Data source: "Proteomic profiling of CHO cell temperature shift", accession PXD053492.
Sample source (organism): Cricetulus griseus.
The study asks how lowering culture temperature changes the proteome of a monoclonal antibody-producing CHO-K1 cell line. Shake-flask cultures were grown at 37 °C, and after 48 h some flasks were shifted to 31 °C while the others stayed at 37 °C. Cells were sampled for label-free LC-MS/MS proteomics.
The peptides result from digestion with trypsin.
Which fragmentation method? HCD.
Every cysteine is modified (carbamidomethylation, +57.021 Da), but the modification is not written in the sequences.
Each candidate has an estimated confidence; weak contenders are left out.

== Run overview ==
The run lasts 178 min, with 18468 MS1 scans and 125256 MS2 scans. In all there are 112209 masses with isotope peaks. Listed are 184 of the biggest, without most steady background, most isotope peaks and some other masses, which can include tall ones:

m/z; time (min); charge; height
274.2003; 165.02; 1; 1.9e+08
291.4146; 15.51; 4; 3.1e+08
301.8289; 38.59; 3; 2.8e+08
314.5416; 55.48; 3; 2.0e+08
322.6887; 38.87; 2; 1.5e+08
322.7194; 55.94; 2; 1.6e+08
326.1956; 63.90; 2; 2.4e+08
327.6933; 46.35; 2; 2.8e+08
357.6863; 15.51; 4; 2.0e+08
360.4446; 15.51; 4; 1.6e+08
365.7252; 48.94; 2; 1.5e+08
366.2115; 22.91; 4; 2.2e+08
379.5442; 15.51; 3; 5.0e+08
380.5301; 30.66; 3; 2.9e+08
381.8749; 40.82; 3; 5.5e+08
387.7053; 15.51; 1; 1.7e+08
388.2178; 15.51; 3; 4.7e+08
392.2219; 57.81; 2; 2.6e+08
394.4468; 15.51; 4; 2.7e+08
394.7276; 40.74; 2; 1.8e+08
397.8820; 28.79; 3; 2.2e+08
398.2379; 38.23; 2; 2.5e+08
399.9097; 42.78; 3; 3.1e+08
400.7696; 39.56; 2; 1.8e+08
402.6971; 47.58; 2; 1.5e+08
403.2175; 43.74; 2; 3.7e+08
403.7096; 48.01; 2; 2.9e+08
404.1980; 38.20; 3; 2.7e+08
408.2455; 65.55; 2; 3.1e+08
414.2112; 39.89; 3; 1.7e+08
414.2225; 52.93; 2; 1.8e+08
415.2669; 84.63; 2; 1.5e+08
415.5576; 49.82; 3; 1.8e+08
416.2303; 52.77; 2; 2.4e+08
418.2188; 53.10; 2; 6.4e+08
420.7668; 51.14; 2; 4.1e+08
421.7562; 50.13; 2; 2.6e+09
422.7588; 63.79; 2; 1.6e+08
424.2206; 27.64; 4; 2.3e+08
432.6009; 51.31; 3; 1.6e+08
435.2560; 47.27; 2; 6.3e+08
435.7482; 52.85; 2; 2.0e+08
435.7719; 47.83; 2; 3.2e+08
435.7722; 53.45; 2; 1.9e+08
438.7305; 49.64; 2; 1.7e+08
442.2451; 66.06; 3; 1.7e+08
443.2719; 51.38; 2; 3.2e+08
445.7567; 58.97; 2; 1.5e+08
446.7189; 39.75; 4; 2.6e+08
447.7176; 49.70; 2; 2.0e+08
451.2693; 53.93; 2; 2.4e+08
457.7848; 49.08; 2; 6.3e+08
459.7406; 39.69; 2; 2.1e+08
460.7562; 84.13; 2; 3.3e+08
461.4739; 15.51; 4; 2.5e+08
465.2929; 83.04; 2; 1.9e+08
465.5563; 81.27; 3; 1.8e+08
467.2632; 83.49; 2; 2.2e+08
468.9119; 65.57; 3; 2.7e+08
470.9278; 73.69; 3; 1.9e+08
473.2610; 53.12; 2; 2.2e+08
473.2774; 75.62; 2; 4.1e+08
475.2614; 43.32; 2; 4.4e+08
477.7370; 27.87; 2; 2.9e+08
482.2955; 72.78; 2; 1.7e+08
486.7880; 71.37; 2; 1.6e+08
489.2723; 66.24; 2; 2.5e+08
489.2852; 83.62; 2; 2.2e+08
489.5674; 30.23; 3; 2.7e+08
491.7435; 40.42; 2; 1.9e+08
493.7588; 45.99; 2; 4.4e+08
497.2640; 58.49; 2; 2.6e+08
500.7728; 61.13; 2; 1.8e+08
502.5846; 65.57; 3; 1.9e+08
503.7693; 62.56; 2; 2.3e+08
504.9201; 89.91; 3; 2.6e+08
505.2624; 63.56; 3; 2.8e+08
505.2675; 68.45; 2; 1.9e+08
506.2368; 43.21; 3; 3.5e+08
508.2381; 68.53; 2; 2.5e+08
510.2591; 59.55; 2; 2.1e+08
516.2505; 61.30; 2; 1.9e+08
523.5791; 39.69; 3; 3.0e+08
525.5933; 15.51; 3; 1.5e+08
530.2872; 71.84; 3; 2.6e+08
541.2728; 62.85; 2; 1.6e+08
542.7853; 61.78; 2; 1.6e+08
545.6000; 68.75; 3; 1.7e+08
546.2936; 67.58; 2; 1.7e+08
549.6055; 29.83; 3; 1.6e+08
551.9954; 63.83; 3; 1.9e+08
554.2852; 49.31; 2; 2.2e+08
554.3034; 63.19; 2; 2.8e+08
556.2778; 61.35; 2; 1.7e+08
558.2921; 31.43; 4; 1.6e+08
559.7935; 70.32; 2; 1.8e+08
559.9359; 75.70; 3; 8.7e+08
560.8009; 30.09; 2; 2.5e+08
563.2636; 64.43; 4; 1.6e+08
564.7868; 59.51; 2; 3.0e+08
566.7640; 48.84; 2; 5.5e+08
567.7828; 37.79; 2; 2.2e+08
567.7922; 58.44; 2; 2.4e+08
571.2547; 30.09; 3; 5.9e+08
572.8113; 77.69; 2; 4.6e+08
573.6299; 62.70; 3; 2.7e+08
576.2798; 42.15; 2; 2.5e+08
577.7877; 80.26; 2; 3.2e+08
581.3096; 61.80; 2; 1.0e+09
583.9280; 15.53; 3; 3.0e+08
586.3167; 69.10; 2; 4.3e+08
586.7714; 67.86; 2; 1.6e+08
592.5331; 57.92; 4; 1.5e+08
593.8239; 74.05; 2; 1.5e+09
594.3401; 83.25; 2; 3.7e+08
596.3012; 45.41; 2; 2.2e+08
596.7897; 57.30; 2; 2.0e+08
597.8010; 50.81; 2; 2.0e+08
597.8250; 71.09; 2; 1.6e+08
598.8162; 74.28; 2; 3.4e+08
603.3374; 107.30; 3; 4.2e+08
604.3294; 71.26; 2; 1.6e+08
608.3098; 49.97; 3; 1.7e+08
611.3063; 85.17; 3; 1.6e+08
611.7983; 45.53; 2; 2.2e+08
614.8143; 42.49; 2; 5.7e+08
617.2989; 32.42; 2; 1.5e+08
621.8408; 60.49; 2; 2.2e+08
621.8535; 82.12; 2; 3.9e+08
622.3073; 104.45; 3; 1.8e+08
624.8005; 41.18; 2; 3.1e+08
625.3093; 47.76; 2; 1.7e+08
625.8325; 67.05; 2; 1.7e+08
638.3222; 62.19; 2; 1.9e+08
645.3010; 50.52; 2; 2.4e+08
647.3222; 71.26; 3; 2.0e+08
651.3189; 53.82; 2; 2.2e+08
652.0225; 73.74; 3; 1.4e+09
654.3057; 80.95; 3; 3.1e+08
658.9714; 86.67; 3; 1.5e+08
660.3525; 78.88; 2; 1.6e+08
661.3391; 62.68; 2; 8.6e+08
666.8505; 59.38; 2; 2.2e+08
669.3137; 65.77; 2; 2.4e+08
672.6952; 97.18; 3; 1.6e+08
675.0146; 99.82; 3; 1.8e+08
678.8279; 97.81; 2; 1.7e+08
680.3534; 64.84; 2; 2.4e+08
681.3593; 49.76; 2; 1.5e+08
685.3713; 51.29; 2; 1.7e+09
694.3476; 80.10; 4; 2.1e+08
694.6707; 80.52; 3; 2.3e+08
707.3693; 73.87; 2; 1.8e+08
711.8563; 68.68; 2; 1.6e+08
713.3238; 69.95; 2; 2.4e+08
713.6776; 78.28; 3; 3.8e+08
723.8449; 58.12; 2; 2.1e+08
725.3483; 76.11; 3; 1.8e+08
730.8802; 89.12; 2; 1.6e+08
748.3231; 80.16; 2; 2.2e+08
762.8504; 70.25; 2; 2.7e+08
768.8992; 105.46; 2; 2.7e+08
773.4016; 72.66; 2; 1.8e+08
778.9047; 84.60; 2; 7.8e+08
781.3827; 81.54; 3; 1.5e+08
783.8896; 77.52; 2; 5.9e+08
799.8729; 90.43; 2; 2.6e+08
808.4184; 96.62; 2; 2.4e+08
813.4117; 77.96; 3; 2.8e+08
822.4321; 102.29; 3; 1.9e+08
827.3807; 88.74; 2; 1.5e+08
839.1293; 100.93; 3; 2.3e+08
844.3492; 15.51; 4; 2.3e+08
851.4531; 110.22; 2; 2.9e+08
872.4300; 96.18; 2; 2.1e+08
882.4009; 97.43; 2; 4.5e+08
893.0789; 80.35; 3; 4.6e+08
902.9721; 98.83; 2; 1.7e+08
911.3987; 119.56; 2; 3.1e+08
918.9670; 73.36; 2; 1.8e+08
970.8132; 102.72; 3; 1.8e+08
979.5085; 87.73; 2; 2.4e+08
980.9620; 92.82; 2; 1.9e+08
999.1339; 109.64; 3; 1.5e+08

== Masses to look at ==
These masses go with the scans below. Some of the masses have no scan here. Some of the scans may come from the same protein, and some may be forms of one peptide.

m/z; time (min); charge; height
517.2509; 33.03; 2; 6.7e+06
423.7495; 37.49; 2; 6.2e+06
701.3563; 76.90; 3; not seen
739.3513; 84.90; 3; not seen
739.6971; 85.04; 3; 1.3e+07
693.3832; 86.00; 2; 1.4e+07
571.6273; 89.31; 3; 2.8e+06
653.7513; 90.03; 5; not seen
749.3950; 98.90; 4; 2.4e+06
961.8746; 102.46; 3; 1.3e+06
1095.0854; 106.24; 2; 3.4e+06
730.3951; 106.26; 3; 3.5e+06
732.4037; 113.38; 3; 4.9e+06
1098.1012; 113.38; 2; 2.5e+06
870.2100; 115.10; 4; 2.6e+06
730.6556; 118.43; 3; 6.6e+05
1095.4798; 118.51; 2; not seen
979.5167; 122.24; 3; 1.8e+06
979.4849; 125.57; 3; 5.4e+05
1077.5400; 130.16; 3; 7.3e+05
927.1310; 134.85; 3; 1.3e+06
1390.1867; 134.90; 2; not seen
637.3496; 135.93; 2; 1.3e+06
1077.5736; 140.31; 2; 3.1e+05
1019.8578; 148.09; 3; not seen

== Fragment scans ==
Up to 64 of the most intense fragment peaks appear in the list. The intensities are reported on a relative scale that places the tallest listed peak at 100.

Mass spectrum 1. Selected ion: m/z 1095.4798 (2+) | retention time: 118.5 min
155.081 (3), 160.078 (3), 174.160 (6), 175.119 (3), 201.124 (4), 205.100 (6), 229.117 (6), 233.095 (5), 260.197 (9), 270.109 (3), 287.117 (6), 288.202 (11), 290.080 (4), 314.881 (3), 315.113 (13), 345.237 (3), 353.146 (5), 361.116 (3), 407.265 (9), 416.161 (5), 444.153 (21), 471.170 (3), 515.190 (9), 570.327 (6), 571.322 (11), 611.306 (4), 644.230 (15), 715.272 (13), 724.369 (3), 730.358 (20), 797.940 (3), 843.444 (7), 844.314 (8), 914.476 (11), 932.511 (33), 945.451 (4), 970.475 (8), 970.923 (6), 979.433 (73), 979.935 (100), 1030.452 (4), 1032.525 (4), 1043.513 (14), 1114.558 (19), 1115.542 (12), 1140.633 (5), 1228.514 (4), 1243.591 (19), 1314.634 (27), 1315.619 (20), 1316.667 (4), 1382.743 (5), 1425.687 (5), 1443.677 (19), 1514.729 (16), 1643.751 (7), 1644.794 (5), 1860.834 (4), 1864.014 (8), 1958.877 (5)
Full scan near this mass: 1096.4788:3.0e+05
Ion assignments: y2 at 260.20, y3 at 407.27, y4 at 570.33, y5 at 730.36, y6 at 843.44, y7 at 914.48, y8 at 1043.51, y9 at 1114.56, y10 at 1243.59, y11 at 1314.63, y12 at 1443.68, y13 at 1514.73, y14 at 1643.75, y16 at 1860.83, y17++ at 979.43, b2 at 233.10, y12-H2O at 1425.69, y17-NH3++ at 970.92, a2 at 205.10, int(PG) at 155.08, int(CE) at 290.08, int(PGC) at 315.11, int(CEA) at 361.12, int(TPGC) at 416.16, int(PGCE) at 444.15, int(CYF) at 471.17, int(PGCEA) at 515.19, int(PGCEAE) at 644.23, y17++ isotope at 979.94
Candidate: MTPGCEAEAEAEAICYFIK [99%]

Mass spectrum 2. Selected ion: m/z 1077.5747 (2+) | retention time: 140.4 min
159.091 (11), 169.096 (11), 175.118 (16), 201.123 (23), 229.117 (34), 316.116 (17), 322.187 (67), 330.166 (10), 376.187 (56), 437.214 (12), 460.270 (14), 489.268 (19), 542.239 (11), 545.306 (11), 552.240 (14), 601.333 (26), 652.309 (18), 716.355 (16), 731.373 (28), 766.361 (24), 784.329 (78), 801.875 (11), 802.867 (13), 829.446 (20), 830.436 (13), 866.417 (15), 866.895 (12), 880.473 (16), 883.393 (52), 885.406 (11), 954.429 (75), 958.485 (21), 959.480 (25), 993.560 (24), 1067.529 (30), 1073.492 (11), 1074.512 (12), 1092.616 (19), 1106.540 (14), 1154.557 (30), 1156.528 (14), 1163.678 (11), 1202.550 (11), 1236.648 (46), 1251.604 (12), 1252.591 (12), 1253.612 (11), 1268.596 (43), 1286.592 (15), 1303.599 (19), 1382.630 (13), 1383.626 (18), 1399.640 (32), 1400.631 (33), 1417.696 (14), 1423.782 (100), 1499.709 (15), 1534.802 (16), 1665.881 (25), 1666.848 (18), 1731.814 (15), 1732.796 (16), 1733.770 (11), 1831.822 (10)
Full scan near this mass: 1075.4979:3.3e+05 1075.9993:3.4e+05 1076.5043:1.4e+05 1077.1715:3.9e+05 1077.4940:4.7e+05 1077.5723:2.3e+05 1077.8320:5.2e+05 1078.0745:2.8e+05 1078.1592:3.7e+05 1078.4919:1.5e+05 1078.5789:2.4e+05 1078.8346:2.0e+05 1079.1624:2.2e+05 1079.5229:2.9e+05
Ion assignments: y4 at 460.27, y8 at 880.47, y9 at 993.56, y10 at 1092.62, y11 at 1163.68, y13 at 1423.78, y15 at 1665.88, b2 at 229.12, b3 at 376.19, b4 at 489.27, b6 at 731.37, y3-NH3 at 330.17, y14-NH3 at 1534.80, a2 at 201.12
Candidate: DLFLNQPYAVLSSFVLAEK [99%]

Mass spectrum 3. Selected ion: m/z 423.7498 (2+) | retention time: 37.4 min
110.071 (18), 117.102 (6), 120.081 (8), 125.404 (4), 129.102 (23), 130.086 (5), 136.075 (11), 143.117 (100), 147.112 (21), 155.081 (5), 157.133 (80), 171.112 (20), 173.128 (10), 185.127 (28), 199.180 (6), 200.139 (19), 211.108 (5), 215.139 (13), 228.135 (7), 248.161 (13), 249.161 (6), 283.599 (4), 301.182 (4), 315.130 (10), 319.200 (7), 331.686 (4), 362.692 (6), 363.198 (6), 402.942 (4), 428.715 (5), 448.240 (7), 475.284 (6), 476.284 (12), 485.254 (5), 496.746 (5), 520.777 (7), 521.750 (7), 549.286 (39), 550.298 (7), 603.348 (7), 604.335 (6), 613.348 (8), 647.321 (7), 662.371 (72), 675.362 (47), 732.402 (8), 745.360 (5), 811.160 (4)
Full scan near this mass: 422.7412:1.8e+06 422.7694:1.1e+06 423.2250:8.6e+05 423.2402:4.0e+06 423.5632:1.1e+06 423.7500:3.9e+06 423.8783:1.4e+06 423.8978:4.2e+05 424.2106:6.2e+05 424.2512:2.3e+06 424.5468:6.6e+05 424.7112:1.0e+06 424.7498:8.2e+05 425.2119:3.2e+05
Ion assignments: y1 at 147.11, y2 at 248.16, y3 at 319.20, y4 at 448.24, y5 at 549.29, y6 at 662.37, y6++ at 331.69, b2 at 185.13, y1-H2O at 129.10, y1-NH3 at 130.09, y3-H2O at 301.18, a2 at 157.13
Candidate: ALITEATK [99%]

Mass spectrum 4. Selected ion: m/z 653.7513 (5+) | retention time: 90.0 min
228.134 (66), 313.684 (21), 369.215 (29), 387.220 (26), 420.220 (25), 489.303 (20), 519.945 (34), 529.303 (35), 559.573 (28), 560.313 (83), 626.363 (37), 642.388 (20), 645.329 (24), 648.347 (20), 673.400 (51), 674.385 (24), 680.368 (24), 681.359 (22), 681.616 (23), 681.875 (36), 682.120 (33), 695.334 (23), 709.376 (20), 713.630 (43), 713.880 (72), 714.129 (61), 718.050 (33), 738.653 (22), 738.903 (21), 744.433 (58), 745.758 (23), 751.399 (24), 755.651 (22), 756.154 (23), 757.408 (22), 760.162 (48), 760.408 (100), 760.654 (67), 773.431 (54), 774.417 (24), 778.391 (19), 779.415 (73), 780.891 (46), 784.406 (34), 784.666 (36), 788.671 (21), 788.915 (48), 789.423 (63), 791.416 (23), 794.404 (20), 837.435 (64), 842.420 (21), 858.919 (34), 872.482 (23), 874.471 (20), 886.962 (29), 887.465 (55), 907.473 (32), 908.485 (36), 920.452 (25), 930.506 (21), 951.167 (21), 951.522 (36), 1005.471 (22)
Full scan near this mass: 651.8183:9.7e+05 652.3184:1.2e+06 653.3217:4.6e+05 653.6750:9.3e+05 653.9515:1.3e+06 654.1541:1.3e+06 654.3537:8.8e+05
Ion assignments: y5 at 489.30, y6 at 626.36, y6++ at 313.68, y7 at 773.43, y7++ at 387.22, y15++ at 779.42, y15+++ at 519.95, y25+++ at 908.49, y26+++ at 951.17, b2 at 228.13
Candidate: LNSVQSSERPLFLVHPIEGSTTVFHSLAAK [90%]

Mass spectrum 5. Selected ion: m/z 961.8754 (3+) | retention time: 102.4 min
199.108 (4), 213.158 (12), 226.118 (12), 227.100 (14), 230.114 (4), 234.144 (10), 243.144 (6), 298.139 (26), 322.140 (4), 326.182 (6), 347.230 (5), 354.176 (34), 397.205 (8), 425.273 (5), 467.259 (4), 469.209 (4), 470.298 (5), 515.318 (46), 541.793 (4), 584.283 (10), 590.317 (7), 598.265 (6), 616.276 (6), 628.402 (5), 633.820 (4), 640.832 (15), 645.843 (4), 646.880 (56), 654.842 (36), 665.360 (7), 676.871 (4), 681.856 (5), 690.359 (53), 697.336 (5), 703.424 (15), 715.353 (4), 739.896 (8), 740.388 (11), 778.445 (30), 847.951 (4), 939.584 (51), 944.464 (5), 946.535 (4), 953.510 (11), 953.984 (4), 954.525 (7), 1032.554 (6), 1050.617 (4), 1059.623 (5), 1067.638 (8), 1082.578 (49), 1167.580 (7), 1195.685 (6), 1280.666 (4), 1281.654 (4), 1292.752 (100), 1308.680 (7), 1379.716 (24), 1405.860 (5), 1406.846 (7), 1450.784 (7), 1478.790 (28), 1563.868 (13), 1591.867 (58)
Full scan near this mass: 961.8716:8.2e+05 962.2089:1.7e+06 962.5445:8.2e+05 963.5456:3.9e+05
Ion assignments: y2 at 234.14, y3 at 347.23, y5 at 515.32, y6 at 628.40, y9 at 939.58, y9++ at 470.30, y10 at 1067.64, y12 at 1195.69, y13 at 1292.75, y13++ at 646.88, y14 at 1405.86, y14++ at 703.42, b2 at 213.16, b9 at 1082.58, b9++ at 541.79, b10++ at 590.32, b11 at 1308.68, b11++ at 654.84, b12 at 1379.72, b12++ at 690.36, b13 at 1478.79, b13++ at 739.90, b14 at 1591.87, y10-NH3 at 1050.62, b11-H2O++ at 645.84, b12-NH3++ at 681.86, a13 at 1450.78, a14 at 1563.87, int(PT) at 199.11, int(QP) at 226.12, int(EP) at 227.10, int(PEA) at 298.14, int(PGAQ) at 354.18, int(PEAV) at 397.21, int(PTLI) at 425.27
Candidate: VLVQVREEEPEAVLPGAQPTLIPAISK [99%]

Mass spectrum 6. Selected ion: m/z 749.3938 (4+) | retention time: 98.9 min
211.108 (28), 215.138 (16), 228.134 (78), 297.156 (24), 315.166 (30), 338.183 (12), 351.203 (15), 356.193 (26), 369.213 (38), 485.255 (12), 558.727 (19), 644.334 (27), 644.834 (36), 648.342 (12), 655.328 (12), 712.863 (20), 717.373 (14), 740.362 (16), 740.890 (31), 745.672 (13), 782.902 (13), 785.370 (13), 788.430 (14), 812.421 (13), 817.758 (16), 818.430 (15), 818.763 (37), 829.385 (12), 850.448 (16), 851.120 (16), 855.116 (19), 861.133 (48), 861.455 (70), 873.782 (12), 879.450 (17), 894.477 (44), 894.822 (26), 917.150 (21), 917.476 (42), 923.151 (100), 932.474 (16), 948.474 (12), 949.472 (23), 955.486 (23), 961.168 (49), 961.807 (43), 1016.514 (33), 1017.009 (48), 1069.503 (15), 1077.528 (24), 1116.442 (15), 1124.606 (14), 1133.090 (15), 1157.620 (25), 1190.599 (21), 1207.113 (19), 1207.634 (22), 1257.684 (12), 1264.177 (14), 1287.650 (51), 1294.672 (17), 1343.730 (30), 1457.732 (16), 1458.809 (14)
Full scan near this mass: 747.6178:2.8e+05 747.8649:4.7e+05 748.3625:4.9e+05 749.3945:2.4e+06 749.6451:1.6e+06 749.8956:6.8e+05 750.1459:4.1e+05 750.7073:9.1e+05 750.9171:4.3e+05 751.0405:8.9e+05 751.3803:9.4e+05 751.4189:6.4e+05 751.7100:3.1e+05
Relative to scan 4, this peptide measures about 270.17 Da lighter. The peaks in common include that scan's b2. Moved by the same mass, divided by the ion's charge: that scan's y6 to 356.19 (y3 here), y15++ to 644.33 (y12++ here), y25+++ to 818.43 (y22+++ here).
Ion assignments: y3 at 356.19, y9 at 948.47, y10 at 1077.53, y11 at 1190.60, y12 at 1287.65, y12++ at 644.33, y13++ at 712.86, y22+++ at 818.43, y23+++ at 861.13, y25+++ at 923.15, y26+++ at 961.17, b2 at 228.13, b3 at 315.17, y3-H2O at 338.18, y4-H2O at 485.26, b2-NH3 at 211.11, b3-H2O at 297.16, b16-NH3++ at 894.48, y12++ isotope at 644.83, y22+++ isotope at 818.76
Candidate: LNSVQSSERPLFLVHPIEGSTTVFHSL [90%]

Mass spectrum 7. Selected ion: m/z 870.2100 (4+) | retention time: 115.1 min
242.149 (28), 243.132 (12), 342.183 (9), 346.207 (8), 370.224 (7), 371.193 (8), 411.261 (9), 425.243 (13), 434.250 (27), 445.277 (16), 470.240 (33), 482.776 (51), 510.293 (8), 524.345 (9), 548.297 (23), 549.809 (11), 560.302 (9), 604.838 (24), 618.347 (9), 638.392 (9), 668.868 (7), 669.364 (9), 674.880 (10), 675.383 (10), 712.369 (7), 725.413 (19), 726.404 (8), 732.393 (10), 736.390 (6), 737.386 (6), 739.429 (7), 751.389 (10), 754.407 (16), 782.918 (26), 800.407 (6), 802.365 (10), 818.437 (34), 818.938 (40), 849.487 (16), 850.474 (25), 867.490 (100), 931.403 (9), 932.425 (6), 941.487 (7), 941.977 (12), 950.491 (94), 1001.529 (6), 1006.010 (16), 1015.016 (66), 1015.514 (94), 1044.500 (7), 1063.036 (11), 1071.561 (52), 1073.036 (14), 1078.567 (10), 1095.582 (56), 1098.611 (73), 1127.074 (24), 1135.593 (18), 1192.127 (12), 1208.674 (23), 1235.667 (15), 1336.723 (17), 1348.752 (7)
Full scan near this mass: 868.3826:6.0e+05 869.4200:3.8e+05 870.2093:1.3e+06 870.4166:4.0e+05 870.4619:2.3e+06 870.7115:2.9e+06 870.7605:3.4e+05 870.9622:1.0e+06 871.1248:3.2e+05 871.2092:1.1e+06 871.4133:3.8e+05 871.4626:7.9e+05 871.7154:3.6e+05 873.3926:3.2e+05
Ion assignments: y3 at 346.21, y4 at 445.28, y5 at 560.30, y10 at 1098.61, y10++ at 549.81, y11 at 1235.67, y11++ at 618.35, y12 at 1348.75, y12++ at 674.88, y13++ at 732.39, y14++ at 782.92, y15++ at 818.44, y17++ at 950.49, y18++ at 1015.02, y19++ at 1071.56, y20++ at 1135.59, y21++ at 1192.13, b4 at 411.26, b5 at 524.35, b6 at 638.39, b7 at 739.43, b8 at 867.49, b10 at 1095.58, b11 at 1208.67, b12 at 1336.72, y17-H2O++ at 941.49, y17-NH3++ at 941.98, y18-H2O++ at 1006.01, y19-NH3++ at 1063.04, y20-NH3++ at 1127.07, b8-H2O at 849.49, b8-NH3 at 850.47, b10-NH3 at 1078.57, int(LQ) at 242.15, int(LE) at 243.13, int(PML) at 342.18, int(QLE) at 371.19, int(QPML) at 470.24, int(PMLQLE) at 712.37, y12++ isotope at 675.38, y15++ isotope at 818.94, y18++ isotope at 1015.51
Candidate: IPSLLNTQPMLQLEYTATDLHPEALKDVQAK [80%]; alternatively PISLLNTQPMLQLEYTATDLHPEALKDVQAK [15%]

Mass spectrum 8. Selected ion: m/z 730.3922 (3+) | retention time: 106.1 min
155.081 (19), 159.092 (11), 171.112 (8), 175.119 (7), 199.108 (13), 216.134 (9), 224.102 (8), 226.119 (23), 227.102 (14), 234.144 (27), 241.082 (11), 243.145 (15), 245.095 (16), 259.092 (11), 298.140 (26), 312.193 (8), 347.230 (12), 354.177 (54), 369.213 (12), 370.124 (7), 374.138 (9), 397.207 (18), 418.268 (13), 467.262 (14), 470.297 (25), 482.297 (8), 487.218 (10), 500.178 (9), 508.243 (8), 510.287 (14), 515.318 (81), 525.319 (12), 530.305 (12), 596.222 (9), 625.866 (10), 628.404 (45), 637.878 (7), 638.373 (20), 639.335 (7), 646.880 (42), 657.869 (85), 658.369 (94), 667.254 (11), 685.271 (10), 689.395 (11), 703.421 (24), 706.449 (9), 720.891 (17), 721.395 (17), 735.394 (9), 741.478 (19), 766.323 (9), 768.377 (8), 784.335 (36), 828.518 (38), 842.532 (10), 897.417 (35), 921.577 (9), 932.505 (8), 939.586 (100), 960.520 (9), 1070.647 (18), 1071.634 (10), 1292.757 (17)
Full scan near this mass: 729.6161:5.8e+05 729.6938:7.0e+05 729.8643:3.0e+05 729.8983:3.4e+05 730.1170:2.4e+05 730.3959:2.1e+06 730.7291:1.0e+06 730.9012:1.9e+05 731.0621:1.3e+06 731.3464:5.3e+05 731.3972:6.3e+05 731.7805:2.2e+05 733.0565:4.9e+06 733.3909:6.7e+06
Compared with scan 5, the neutral mass is about 694.45 Da lighter. Shared peaks include that scan's y3, y5, y6, y9, y9++, y13, y13++ and y14++. Shifted by that mass: scan 5's b12 to 685.27 (b6 here), b13 to 784.34 (b7 here), b14 to 897.42 (b8 here).
Ion assignments: y2 at 234.14, y3 at 347.23, y4 at 418.27, y5 at 515.32, y6 at 628.40, y7 at 741.48, y8 at 842.53, y9 at 939.59, y9++ at 470.30, y13 at 1292.76, y13++ at 646.88, y14++ at 703.42, b2 at 259.09, b6 at 685.27, b7 at 784.34, b8 at 897.42, y2-H2O at 216.13, y9-H2O at 921.58, y10-H2O++ at 525.32, y13-H2O++ at 637.88, y13-NH3++ at 638.37, b2-H2O at 241.08, b3-H2O at 370.12, b5-H2O at 596.22, b6-H2O at 667.25, b7-H2O at 766.32, int(PG) at 155.08, int(AV) at 171.11, int(PT) at 199.11, int(QP) at 226.12, int(EP) at 227.10, int(PEA) at 298.14, int(PTL) at 312.19, int(PGAQ) at 354.18, int(PAIS) at 369.21, int(PEAV) at 397.21
Candidate: EEEPEAVLPGAQPTLIPAISK [99%]

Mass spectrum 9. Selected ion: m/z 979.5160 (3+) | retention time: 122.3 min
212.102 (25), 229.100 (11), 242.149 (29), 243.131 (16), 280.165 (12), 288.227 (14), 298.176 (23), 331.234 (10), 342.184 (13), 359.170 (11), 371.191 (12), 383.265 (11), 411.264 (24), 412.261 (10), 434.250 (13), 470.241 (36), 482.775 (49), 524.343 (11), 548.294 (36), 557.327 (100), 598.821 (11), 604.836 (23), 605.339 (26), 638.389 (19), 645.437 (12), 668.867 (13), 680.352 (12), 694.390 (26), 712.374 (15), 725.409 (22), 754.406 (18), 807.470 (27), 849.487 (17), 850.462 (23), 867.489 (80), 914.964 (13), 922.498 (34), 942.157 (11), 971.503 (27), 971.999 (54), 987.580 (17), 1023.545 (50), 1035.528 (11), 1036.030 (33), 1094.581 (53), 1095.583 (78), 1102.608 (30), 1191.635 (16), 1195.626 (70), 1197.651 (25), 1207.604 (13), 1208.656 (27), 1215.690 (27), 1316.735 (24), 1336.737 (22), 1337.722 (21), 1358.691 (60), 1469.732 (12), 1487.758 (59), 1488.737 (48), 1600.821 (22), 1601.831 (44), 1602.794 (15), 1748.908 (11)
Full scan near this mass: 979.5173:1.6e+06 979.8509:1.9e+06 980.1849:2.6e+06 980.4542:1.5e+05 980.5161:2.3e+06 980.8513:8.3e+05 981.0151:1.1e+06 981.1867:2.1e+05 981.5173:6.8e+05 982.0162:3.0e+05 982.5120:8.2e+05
Ion assignments: y3 at 331.23, y5 at 557.33, y6 at 694.39, y7 at 807.47, y8 at 922.50, y9 at 1023.55, y10 at 1094.58, y11 at 1195.63, y12 at 1358.69, y14 at 1600.82, y18++ at 1035.53, b3 at 298.18, b4 at 411.26, b5 at 524.34, b6 at 638.39, b8 at 867.49, b10 at 1095.58, b11 at 1208.66, b12 at 1336.74, y13-H2O at 1469.73, b3-H2O at 280.17, b8-H2O at 849.49, b8-NH3 at 850.46, b11-NH3 at 1191.64, a4 at 383.27, int(PM) at 229.10, int(LQ) at 242.15, int(PML) at 342.18, int(QLE) at 371.19, int(QPML) at 470.24, int(PMLQLE) at 712.37
Candidate: IPSLLNTQPMLQLEYTATDLHPEALK [55%]; alternatively PISLLNTQPMLQLEYTATDLHPEALK [40%]

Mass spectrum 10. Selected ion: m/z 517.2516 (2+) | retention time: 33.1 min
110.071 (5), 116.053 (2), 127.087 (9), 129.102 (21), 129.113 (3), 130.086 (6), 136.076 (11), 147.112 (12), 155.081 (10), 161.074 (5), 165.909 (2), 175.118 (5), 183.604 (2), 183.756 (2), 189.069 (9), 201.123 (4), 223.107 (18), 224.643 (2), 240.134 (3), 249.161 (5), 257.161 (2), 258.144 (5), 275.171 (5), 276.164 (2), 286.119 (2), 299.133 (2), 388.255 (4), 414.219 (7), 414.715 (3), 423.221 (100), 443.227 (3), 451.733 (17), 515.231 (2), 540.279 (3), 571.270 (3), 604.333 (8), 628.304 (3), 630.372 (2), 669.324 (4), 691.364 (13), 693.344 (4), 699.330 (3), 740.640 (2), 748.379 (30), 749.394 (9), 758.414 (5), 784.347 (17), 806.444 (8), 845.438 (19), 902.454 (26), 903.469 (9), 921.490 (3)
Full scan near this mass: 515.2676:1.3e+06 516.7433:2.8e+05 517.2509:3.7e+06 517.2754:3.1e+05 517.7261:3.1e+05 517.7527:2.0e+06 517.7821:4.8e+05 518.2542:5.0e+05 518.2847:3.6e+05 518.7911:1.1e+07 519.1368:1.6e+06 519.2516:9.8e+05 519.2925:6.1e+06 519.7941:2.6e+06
Ion assignments: y1 at 147.11, y2 at 275.17, y3 at 388.26, y5 at 604.33, y6 at 691.36, y7 at 748.38, y8 at 845.44, y8++ at 423.22, y9 at 902.45, y9++ at 451.73, b2 at 189.07, b3 at 286.12, y1-H2O at 129.10, y1-NH3 at 130.09, y2-H2O at 257.16, y2-NH3 at 258.14, y8-H2O++ at 414.22, a2 at 161.07, int(GP-CO) at 127.09, int(GP) at 155.08, int(GPGS) at 299.13, int(PGSSEL) at 571.27
Candidate: MGPGSSELQK [99%]

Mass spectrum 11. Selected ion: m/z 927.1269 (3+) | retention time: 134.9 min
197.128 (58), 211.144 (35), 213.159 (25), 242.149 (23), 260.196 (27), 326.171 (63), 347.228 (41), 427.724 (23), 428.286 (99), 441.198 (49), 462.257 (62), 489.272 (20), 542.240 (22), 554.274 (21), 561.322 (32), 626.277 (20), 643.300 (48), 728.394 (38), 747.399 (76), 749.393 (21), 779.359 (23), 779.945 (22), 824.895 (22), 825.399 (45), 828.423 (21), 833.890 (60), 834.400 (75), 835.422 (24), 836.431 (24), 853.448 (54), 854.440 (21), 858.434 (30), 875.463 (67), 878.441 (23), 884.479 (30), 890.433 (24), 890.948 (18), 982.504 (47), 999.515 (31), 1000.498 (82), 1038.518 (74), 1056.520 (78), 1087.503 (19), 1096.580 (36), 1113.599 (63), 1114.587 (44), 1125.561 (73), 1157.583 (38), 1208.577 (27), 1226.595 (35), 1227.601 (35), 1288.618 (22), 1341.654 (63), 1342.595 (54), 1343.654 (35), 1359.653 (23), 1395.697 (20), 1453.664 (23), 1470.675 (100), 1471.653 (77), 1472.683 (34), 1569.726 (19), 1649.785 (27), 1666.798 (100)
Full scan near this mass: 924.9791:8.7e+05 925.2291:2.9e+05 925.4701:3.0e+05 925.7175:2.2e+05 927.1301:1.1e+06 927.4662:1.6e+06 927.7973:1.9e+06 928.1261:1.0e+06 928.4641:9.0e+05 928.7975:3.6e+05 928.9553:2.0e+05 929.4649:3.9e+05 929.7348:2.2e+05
Ion assignments: y2 at 260.20, y3 at 347.23, y4 at 462.26, y5 at 561.32, y6 at 747.40, y7 at 875.46, y8 at 1038.52, y9 at 1125.56, y10 at 1226.60, y11 at 1341.65, y12 at 1470.68, y13 at 1569.73, y14 at 1666.80, y14++ at 833.89, y15++ at 890.43, b6 at 643.30, b8 at 853.45, b9 at 1000.50, b10 at 1113.60, y7-NH3 at 858.43, y9-H2O++ at 554.27, y10-H2O at 1208.58, y12-NH3 at 1453.66, y14-NH3 at 1649.79, y14-H2O++ at 824.90, y14-NH3++ at 825.40, b6-NH3 at 626.28, b8-H2O at 835.42, b8-NH3 at 836.43, b9-H2O at 982.50, b10-NH3 at 1096.58, int(PV) at 197.13, int(PL) at 211.14, int(LQ) at 242.15, int(PVE) at 326.17, int(PVED) at 441.20, y14++ isotope at 834.40, y10 isotope at 1227.60
Candidate: ATLQDNPLFLPVEDTSYQWVDSLK [99%]
Likely interfering peptide: IVEFLQSFDEITAMTGDGVNDAPALK (3+), giving b2 at 213.16, y4 at 428.29, b4 at 489.27, y7 at 728.39, y9 at 884.48, y12 at 1157.58, y13 at 1288.62, y14 at 1359.65

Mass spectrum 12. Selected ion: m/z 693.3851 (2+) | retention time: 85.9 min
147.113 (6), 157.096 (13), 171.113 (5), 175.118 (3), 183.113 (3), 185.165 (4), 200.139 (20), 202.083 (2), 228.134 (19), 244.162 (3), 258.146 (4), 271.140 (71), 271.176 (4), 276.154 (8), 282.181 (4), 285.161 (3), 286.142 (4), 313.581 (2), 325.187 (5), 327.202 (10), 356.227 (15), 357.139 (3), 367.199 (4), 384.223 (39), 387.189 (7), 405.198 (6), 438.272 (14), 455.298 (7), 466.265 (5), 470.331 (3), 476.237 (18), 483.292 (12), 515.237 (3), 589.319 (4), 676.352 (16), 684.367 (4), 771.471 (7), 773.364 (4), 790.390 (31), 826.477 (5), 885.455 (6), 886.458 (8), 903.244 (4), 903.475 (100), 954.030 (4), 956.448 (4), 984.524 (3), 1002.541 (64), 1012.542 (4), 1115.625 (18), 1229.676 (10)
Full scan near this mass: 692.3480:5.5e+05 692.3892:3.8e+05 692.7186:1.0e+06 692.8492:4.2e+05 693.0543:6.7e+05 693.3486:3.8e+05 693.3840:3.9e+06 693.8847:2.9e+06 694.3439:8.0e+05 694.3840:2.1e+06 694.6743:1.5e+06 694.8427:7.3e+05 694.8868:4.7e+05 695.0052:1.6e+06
Ion assignments: y1 at 147.11, y2 at 276.15, y3 at 405.20, y4 at 476.24, y5 at 589.32, y6 at 676.35, y7 at 790.39, y8 at 903.48, y9 at 1002.54, y10 at 1115.63, y11 at 1229.68, b2 at 157.10, b3 at 271.14, b4 at 384.22, b5 at 483.29, y2-H2O at 258.15, y3-H2O at 387.19, y7-NH3 at 773.36, y8-H2O at 885.46, y8-NH3 at 886.46, y9-H2O at 984.52, b4-NH3 at 367.20, b5-NH3 at 466.27, a4 at 356.23, a5 at 455.30, prec-H2O++ at 684.37, int(NL-CO) at 200.14, int(NS) at 202.08, int(NL) at 228.13, int(VNL) at 327.20
Candidate: GVNLVLNSLAEEK [99%]

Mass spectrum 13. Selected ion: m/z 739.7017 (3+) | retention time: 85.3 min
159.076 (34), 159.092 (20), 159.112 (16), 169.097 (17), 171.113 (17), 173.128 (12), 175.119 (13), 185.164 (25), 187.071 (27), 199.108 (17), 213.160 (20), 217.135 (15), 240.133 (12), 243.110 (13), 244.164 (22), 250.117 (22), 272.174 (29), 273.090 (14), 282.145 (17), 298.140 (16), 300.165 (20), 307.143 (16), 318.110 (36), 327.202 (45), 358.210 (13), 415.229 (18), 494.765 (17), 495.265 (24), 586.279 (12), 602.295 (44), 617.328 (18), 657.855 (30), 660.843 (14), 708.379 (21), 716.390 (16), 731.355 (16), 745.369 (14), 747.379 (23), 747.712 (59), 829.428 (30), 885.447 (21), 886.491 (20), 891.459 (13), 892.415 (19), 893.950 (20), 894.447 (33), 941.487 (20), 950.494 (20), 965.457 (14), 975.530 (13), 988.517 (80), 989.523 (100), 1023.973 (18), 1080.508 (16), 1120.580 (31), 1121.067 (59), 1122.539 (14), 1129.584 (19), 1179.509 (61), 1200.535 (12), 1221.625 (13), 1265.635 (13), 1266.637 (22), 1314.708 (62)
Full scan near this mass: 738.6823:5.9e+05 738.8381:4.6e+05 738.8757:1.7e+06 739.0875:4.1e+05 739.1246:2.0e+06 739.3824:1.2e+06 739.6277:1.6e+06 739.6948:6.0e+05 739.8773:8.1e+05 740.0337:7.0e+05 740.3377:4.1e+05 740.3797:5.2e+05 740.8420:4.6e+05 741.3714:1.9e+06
Ion assignments: y2 at 244.16, y8 at 975.53, y11 at 1314.71, y11++ at 657.86, y12++ at 708.38, y14++ at 829.43, y15++ at 893.95, y16++ at 950.49, b2 at 187.07, b3 at 318.11, y16-H2O++ at 941.49, a2 at 159.08, y15++ isotope at 894.45
Candidate: DAMLENQTPELFQDVNKPK [90%]

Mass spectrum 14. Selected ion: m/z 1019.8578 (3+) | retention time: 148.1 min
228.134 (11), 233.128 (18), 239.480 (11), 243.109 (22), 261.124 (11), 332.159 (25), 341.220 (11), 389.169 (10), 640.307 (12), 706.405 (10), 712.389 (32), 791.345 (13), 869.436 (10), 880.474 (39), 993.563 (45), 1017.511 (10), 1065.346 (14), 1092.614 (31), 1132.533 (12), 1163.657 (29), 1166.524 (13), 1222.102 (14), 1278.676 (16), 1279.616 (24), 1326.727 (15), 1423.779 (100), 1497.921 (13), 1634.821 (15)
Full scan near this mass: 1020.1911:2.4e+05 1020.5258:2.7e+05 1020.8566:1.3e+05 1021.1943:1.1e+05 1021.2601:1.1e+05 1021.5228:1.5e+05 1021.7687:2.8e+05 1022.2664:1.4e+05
Relative to scan 2, the neutral mass is about 903.42 Da heavier. Shared peaks include scan 2's y8, y9, y10, y11 and y13. Shifted by that mass: scan 2's b2 to 1132.53 (b10 here), b3 to 1279.62 (b11 here), b6 to 1634.82 (b14 here).
Ion assignments: y6 at 706.41, y8 at 880.47, y9 at 993.56, y10 at 1092.61, y11 at 1163.66, y12 at 1326.73, y13 at 1423.78, y13++ at 712.39, b7 at 791.35, b10 at 1132.53, b11 at 1279.62, b14 at 1634.82, int(LN) at 228.13, int(PY-CO) at 233.13, int(NQ) at 243.11, int(PY) at 261.12, int(PYA) at 332.16
Candidate: IASCMEVLDLFLNQPYAVLSSFVLAEK [90%]

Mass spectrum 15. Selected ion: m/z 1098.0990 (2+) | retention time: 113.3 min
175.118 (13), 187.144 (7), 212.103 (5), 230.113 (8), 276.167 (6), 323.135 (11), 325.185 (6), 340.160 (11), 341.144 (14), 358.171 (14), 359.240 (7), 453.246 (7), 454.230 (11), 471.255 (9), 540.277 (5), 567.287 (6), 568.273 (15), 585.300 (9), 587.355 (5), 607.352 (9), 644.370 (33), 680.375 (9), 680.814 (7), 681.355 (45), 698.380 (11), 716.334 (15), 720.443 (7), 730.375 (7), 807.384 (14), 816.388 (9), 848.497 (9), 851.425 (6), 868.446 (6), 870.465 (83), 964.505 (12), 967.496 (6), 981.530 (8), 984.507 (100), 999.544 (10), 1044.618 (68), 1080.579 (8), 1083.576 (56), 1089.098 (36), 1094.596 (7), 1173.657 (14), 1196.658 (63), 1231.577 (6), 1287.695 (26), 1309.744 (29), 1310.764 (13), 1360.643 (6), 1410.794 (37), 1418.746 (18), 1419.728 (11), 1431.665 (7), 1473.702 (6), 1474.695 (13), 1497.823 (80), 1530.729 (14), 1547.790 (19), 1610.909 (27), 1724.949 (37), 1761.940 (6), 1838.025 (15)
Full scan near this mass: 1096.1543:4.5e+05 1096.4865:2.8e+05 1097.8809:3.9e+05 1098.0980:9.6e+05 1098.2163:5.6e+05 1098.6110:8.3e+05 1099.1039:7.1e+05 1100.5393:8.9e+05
Ion assignments: y1 at 175.12, y2 at 276.17, y5 at 587.36, y6 at 644.37, y8 at 870.47, y9 at 984.51, y10 at 1083.58, y11 at 1196.66, y12 at 1309.74, y13 at 1410.79, y14 at 1497.82, y15 at 1610.91, y16 at 1724.95, y17 at 1838.03, b2 at 230.11, b3 at 358.17, b4 at 471.26, b5 at 585.30, b6 at 698.38, b9 at 999.54, b2-H2O at 212.10, b3-H2O at 340.16, b3-NH3 at 341.14, b4-H2O at 453.25, b4-NH3 at 454.23, b5-H2O at 567.29, b5-NH3 at 568.27, b6-H2O at 680.38, b6-NH3 at 681.36, b8-H2O at 868.45, b9-H2O at 981.53, prec-H2O++ at 1089.10
Candidate: QTQLNLSTLLVNPEGPTLTR [99%]
Likely interfering peptide: LSQTSNVDKEEEAVTIEMNEPVQLTFALR (3+), giving y3 at 359.24, y5 at 607.35, y6 at 720.44, b7 at 730.38, y7 at 848.50, y9 at 1044.62, y10 at 1173.66, b11 at 1231.58, y11 at 1287.70, y12 at 1418.75, b13 at 1431.67, b14 at 1530.73, y13 at 1547.79

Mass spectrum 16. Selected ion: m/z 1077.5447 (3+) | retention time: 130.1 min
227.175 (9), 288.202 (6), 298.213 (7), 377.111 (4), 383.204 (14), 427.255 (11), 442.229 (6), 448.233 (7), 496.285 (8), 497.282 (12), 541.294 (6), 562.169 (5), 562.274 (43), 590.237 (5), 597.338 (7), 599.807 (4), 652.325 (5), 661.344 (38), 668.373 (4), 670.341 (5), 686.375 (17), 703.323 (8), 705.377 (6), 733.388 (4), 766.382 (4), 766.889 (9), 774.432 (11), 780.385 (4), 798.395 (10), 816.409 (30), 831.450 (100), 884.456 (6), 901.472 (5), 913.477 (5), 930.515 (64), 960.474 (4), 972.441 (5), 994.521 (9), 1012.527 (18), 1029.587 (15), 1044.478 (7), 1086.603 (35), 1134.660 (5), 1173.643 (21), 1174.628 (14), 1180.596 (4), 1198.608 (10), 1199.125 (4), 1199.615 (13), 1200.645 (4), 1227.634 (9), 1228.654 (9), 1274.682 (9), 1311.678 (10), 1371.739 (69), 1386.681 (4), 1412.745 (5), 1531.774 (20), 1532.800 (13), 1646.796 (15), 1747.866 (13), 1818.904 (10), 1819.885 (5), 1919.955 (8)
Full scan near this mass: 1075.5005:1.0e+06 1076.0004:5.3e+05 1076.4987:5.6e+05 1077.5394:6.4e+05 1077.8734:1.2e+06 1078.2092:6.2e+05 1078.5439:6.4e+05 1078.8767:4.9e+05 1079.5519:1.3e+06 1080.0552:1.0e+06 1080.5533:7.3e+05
Ion assignments: y2 at 288.20, y3 at 448.23, y4 at 562.27, y5 at 661.34, y6 at 774.43, y7 at 831.45, y8 at 930.52, y9 at 1029.59, y10 at 1086.60, y11 at 1173.64, y12 at 1274.68, y13 at 1371.74, y13++ at 686.38, y14 at 1531.77, y14++ at 766.38, y15 at 1646.80, y16 at 1747.87, y17 at 1818.90, y18 at 1919.96, y18++ at 960.47, b2 at 227.18, b3 at 298.21, b4 at 427.26, b8 at 816.41, b9 at 913.48, b10 at 1012.53, b11 at 1198.61, b12 at 1311.68, b13 at 1412.75, y22-H2O++ at 1199.13, y22-NH3++ at 1199.62, b5-H2O at 496.29, b7-H2O at 670.34, b8-H2O at 798.40, b10-H2O at 994.52, b11-H2O at 1180.60, int(TDC) at 377.11, int(PTSGV) at 442.23, int(PTSGVV) at 541.29, int(PVWLT) at 597.34, int(PVWLTA) at 668.37
Candidate: ILAESSSQPVWLTATDCPTSGVVGLVNCLR [99%]

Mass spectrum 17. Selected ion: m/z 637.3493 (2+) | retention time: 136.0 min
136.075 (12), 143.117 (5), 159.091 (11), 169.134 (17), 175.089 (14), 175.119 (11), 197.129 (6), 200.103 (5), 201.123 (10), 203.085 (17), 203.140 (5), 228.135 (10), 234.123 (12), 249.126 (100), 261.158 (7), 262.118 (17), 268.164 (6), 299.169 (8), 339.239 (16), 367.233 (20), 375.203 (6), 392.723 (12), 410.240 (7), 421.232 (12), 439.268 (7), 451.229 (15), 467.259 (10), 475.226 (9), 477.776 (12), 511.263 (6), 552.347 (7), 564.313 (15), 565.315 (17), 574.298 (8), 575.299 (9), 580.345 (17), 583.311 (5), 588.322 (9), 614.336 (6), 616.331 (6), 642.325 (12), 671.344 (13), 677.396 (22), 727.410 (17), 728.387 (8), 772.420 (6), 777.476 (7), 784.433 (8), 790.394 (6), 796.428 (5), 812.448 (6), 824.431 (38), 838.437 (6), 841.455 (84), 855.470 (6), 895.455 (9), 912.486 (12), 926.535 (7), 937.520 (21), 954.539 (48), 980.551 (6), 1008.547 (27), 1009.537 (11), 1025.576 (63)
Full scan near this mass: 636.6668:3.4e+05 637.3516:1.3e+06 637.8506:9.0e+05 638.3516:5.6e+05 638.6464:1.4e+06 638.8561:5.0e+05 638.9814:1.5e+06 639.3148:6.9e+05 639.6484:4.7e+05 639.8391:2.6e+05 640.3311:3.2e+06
Ion assignments: y2 at 249.13, b3 at 268.16, b4 at 367.23, b7 at 580.35, b8 at 727.41, b9 at 841.46, b10 at 954.54, b11 at 1025.58, b9-NH3 at 824.43, b10-NH3 at 937.52, b11-NH3 at 1008.55, a2 at 143.12, a4 at 339.24, a7 at 552.35, int(PV-CO) at 169.13, int(AM-CO) at 175.09, int(PV) at 197.13, int(AM) at 203.09, int(NL) at 228.14, int(FN-CO) at 234.12, int(FN) at 262.12, int(NLA) at 299.17, int(FNL) at 375.20, int(PVGGV) at 410.24
Candidate: LGPVGGVFNLAMV [99%]

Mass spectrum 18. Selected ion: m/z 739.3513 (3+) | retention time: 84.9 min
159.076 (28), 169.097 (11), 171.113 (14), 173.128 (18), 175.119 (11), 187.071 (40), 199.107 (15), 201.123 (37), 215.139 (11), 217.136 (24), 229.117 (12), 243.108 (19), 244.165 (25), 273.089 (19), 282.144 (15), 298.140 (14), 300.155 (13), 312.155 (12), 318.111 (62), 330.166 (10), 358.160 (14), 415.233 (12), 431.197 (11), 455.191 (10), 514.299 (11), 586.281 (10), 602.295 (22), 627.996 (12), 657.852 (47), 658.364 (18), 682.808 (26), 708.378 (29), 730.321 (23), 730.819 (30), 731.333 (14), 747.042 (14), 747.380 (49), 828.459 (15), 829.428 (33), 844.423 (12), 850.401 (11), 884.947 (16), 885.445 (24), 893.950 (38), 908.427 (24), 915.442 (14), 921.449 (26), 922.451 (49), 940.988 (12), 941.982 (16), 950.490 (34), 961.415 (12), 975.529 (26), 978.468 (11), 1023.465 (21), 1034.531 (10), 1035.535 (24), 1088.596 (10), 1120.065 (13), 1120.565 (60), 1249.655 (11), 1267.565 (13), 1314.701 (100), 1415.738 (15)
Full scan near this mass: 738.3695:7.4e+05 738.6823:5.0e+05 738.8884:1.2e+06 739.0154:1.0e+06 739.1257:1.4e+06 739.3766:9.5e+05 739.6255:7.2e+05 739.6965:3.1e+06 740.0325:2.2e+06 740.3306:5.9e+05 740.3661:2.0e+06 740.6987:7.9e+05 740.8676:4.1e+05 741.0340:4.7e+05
Ion assignments: none made
Candidate: no reliable match

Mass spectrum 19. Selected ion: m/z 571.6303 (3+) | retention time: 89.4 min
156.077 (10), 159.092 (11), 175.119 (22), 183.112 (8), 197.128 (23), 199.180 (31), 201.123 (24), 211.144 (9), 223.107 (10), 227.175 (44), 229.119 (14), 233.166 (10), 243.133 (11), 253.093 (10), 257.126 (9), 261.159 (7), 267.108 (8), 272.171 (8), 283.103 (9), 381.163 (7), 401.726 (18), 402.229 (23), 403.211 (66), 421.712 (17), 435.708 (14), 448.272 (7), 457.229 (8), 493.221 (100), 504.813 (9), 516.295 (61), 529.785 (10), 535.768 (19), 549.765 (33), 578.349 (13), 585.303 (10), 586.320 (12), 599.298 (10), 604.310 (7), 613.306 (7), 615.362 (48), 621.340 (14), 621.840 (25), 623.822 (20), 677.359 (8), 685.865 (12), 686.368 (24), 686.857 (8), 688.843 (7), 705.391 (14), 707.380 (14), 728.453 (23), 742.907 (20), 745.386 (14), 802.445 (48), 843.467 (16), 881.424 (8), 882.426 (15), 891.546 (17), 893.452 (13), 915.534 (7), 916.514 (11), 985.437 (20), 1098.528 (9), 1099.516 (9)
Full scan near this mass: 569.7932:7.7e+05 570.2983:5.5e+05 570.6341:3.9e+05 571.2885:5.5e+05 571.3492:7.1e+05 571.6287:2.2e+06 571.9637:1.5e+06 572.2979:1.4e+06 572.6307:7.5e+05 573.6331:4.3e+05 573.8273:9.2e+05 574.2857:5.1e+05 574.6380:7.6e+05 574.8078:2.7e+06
Ion assignments: y1 at 175.12, y3 at 403.21, y4 at 516.30, y5 at 615.36, y6 at 728.45, y7 at 843.47, y10++ at 623.82, b5 at 604.31, b7++ at 435.71, b8 at 985.44, b8++ at 493.22, b9 at 1098.53, b9++ at 549.77, b10++ at 599.30, a2 at 197.13, int(IL-CO) at 199.18, int(DL-CO) at 201.12, int(LP) at 211.14, int(IL) at 227.18, int(DL) at 229.12, int(LE) at 243.13, int(HD) at 253.09, int(EH) at 267.11
Candidate: (-17.03)-QILEHEHDLVLPMR [99%]

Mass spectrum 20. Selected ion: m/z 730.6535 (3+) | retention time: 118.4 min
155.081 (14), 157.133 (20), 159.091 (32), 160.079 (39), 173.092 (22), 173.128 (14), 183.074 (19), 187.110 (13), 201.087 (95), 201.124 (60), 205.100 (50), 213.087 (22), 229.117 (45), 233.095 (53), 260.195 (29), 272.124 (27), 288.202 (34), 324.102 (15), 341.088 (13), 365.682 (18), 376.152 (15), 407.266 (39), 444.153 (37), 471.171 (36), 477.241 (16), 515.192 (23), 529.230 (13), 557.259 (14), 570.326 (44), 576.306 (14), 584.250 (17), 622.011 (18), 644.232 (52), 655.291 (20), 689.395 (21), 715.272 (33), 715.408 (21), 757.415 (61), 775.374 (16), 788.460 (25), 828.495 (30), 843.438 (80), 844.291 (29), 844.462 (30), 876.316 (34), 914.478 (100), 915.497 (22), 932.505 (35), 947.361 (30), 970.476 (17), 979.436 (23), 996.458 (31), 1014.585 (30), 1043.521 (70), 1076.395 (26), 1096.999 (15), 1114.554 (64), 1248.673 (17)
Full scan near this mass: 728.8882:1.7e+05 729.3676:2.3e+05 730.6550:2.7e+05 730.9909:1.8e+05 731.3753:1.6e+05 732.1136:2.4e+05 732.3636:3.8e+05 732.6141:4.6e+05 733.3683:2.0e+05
The same neutral mass as scan 1, at another charge and at about the same time. Recurring here: that scan's y2, y3, y4, y6, y7, y8, y9 and y17++.
Ion assignments: y2 at 260.20, y3 at 407.27, y4 at 570.33, y5++ at 365.68, y6 at 843.44, y7 at 914.48, y8 at 1043.52, y9 at 1114.55, y17++ at 979.44, b2 at 233.10, b8 at 876.32, b9 at 947.36, b10 at 1076.40, a2 at 205.10, int(AEA) at 272.12, int(PGCE) at 444.15, int(CYF) at 471.17, int(PGCEA) at 515.19, int(ICYF) at 584.25, int(PGCEAE) at 644.23
Candidate: MTPGCEAEAEAEAICYFIK [99%]

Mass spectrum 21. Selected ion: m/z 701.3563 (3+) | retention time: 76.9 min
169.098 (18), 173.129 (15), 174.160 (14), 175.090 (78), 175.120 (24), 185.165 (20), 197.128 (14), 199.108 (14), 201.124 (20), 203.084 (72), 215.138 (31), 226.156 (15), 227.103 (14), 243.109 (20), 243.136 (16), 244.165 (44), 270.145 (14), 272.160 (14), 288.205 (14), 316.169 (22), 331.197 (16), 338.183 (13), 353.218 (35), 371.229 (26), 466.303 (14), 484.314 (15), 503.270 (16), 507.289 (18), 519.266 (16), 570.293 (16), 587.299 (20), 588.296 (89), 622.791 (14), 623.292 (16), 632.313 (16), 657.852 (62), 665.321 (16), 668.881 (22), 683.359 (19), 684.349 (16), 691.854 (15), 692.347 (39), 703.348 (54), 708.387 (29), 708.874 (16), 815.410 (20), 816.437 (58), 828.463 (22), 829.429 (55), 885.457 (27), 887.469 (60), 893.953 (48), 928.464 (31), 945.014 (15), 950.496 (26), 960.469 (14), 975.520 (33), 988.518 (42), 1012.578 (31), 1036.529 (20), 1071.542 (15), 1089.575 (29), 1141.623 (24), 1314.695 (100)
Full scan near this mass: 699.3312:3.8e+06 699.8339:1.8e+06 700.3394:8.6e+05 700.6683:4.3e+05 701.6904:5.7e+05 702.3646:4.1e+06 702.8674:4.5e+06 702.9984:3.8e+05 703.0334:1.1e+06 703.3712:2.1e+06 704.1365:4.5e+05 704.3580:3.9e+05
Relative to scan 13, the neutral mass is about 115.04 Da lighter. The peaks in common include that scan's y2, y8, y11, y11++, y12++, y14++, y15++ and y16++.
Ion assignments: y2 at 244.17, y7 at 828.46, y8 at 975.52, y11 at 1314.70, y11++ at 657.85, y12++ at 708.39, y14++ at 829.43, y15++ at 893.95, y16++ at 950.50, b2 at 203.08, b3 at 316.17, y2-H2O at 226.16, y6-NH3 at 683.36, a2 at 175.09
Candidate: AMLENQTPELFQDVNKPK [90%]

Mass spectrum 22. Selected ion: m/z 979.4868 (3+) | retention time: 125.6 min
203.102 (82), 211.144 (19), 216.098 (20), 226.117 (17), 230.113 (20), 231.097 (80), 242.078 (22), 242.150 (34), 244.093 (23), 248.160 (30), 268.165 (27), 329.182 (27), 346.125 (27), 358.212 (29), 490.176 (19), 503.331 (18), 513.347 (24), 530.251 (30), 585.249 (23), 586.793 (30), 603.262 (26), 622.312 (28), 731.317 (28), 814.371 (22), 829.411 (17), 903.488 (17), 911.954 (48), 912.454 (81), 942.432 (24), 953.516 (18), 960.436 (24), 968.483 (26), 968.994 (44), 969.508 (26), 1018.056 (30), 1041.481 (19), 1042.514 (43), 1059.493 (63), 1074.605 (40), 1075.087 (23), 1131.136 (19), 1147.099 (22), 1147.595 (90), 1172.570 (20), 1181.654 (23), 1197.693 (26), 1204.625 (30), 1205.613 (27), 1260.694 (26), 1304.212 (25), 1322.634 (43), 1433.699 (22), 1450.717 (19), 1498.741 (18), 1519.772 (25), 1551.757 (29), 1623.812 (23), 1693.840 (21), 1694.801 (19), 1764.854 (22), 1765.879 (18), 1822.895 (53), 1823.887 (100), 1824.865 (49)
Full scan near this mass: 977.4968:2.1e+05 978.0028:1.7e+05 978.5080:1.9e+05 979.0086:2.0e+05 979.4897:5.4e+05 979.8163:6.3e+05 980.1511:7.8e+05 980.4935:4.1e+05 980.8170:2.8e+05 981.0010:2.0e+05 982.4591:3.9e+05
Compared with scan 11, this peptide measures about 157.08 Da heavier. Moved by the same mass, divided by the ion's charge: scan 11's y11 to 1498.74 (y12 here), y14 to 1823.89 (y15 here), y15++ to 968.99 (y16++ here).
Ion assignments: y4 at 503.33, y7 at 903.49, y12 at 1498.74, y13++ at 814.37, y15 at 1823.89, y15++ at 912.45, y16++ at 968.99, y17++ at 1042.51, y19++ at 1147.60, y20++ at 1204.63, b3-H2O at 268.17, int(EDT) at 346.13, int(PLF) at 358.21
Candidate: ATLQDNPLFLPVEDTSYQ(+0.98)WVDSLKR [80%]; alternatively anything else [20%]

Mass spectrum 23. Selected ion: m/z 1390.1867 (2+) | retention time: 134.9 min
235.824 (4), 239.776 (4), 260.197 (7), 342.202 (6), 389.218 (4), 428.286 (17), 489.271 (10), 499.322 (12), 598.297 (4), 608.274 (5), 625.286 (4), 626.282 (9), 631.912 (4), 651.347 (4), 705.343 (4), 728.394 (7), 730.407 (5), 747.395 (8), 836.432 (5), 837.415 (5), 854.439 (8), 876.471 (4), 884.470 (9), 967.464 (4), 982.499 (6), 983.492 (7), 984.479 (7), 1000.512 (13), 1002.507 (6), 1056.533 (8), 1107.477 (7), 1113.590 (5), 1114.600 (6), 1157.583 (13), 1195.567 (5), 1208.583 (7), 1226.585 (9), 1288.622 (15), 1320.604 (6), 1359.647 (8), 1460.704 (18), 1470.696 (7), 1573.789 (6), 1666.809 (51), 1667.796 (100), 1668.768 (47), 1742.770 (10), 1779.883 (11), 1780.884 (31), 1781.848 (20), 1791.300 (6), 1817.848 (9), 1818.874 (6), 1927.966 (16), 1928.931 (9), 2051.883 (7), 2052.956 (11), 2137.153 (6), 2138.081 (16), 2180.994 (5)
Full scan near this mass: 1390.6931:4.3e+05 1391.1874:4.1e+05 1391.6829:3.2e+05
Same neutral mass as scan 11, at another charge and at about the same time. Shared peaks include scan 11's b9, b10, y2, y6, y10, y12 and y14.
Ion assignments: y2 at 260.20, y6 at 747.40, y10 at 1226.59, y12 at 1470.70, y14 at 1666.81, y15 at 1779.88, b9 at 1000.51, b10 at 1113.59, y10-H2O at 1208.58, b6-H2O at 625.29, b6-NH3 at 626.28, b9-H2O at 982.50, b9-NH3 at 983.49, b10 isotope at 1114.60
Candidate: ATLQDNPLFLPVEDTSYQWVDSLK [90%]
Likely interfering peptide: IVEFLQSFDEITAMTGDGVNDAPALK (2+), giving b3 at 342.20, y4 at 428.29, b4 at 489.27, y5 at 499.32, y7 at 728.39, y11 at 1056.53, y12 at 1157.58, y13 at 1288.62, y15 at 1460.70, y16 at 1573.79, y18 at 1817.85

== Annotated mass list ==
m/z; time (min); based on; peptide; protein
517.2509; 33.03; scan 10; MGPGSSELQK; Fasn
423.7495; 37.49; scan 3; ALITEATK; Fasn
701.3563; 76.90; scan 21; AMLENQTPELFQDVNKPK; Fasn
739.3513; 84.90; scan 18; unknown; -
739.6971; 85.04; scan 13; DAMLENQTPELFQDVNKPK; Fasn
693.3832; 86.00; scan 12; GVNLVLNSLAEEK; Fasn
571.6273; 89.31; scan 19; (-17.03)-QILEHEHDLVLPMR; Fasn
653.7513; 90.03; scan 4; LNSVQSSERPLFLVHPIEGSTTVFHSLAAK; Fasn
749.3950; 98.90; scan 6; LNSVQSSERPLFLVHPIEGSTTVFHSL; Fasn
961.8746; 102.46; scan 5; VLVQVREEEPEAVLPGAQPTLIPAISK; Fasn
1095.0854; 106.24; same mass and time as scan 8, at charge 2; EEEPEAVLPGAQPTLIPAISK; Fasn
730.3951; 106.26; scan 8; EEEPEAVLPGAQPTLIPAISK; Fasn
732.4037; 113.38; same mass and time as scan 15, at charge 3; QTQLNLSTLLVNPEGPTLTR; Fasn
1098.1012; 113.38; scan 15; QTQLNLSTLLVNPEGPTLTR; Fasn
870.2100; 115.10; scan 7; IPSLLNTQPMLQLEYTATDLHPEALKDVQAK (uncertain); Fasn, if the peptide is right
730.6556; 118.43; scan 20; MTPGCEAEAEAEAICYFIK; Fasn
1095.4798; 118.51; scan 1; MTPGCEAEAEAEAICYFIK; Fasn
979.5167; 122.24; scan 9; IPSLLNTQPMLQLEYTATDLHPEALK (uncertain); Fasn, if the peptide is right
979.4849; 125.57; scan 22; ATLQDNPLFLPVEDTSYQ(+0.98)WVDSLKR (uncertain); Fasn, if the peptide is right
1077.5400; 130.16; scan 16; ILAESSSQPVWLTATDCPTSGVVGLVNCLR; Fasn
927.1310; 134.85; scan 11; ATLQDNPLFLPVEDTSYQWVDSLK; Fasn
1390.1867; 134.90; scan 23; ATLQDNPLFLPVEDTSYQWVDSLK; Fasn
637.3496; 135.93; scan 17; LGPVGGVFNLAMV; Fasn
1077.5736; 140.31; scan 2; DLFLNQPYAVLSSFVLAEK; Fasn
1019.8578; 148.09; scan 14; IASCMEVLDLFLNQPYAVLSSFVLAEK; Fasn

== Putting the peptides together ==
- Scans 1, 2, 3, 4, 5, 6, 8, 10, 11, 12, 13, 14, 15, 16, 17, 19, 20, 21 and 23: 17 peptides of Fatty acid synthase (Fasn, G3GXD7). These scans cover residues 1399-1422, 1424-1453, 1478-1487, 1732-1744, 1844-1870, 1946-1966, 1969-1987, 2080-2106, 2157-2170, 2206-2255 and 2347-2365 of its 2503 residues. Scans 7, 9 and 22 may belong here too.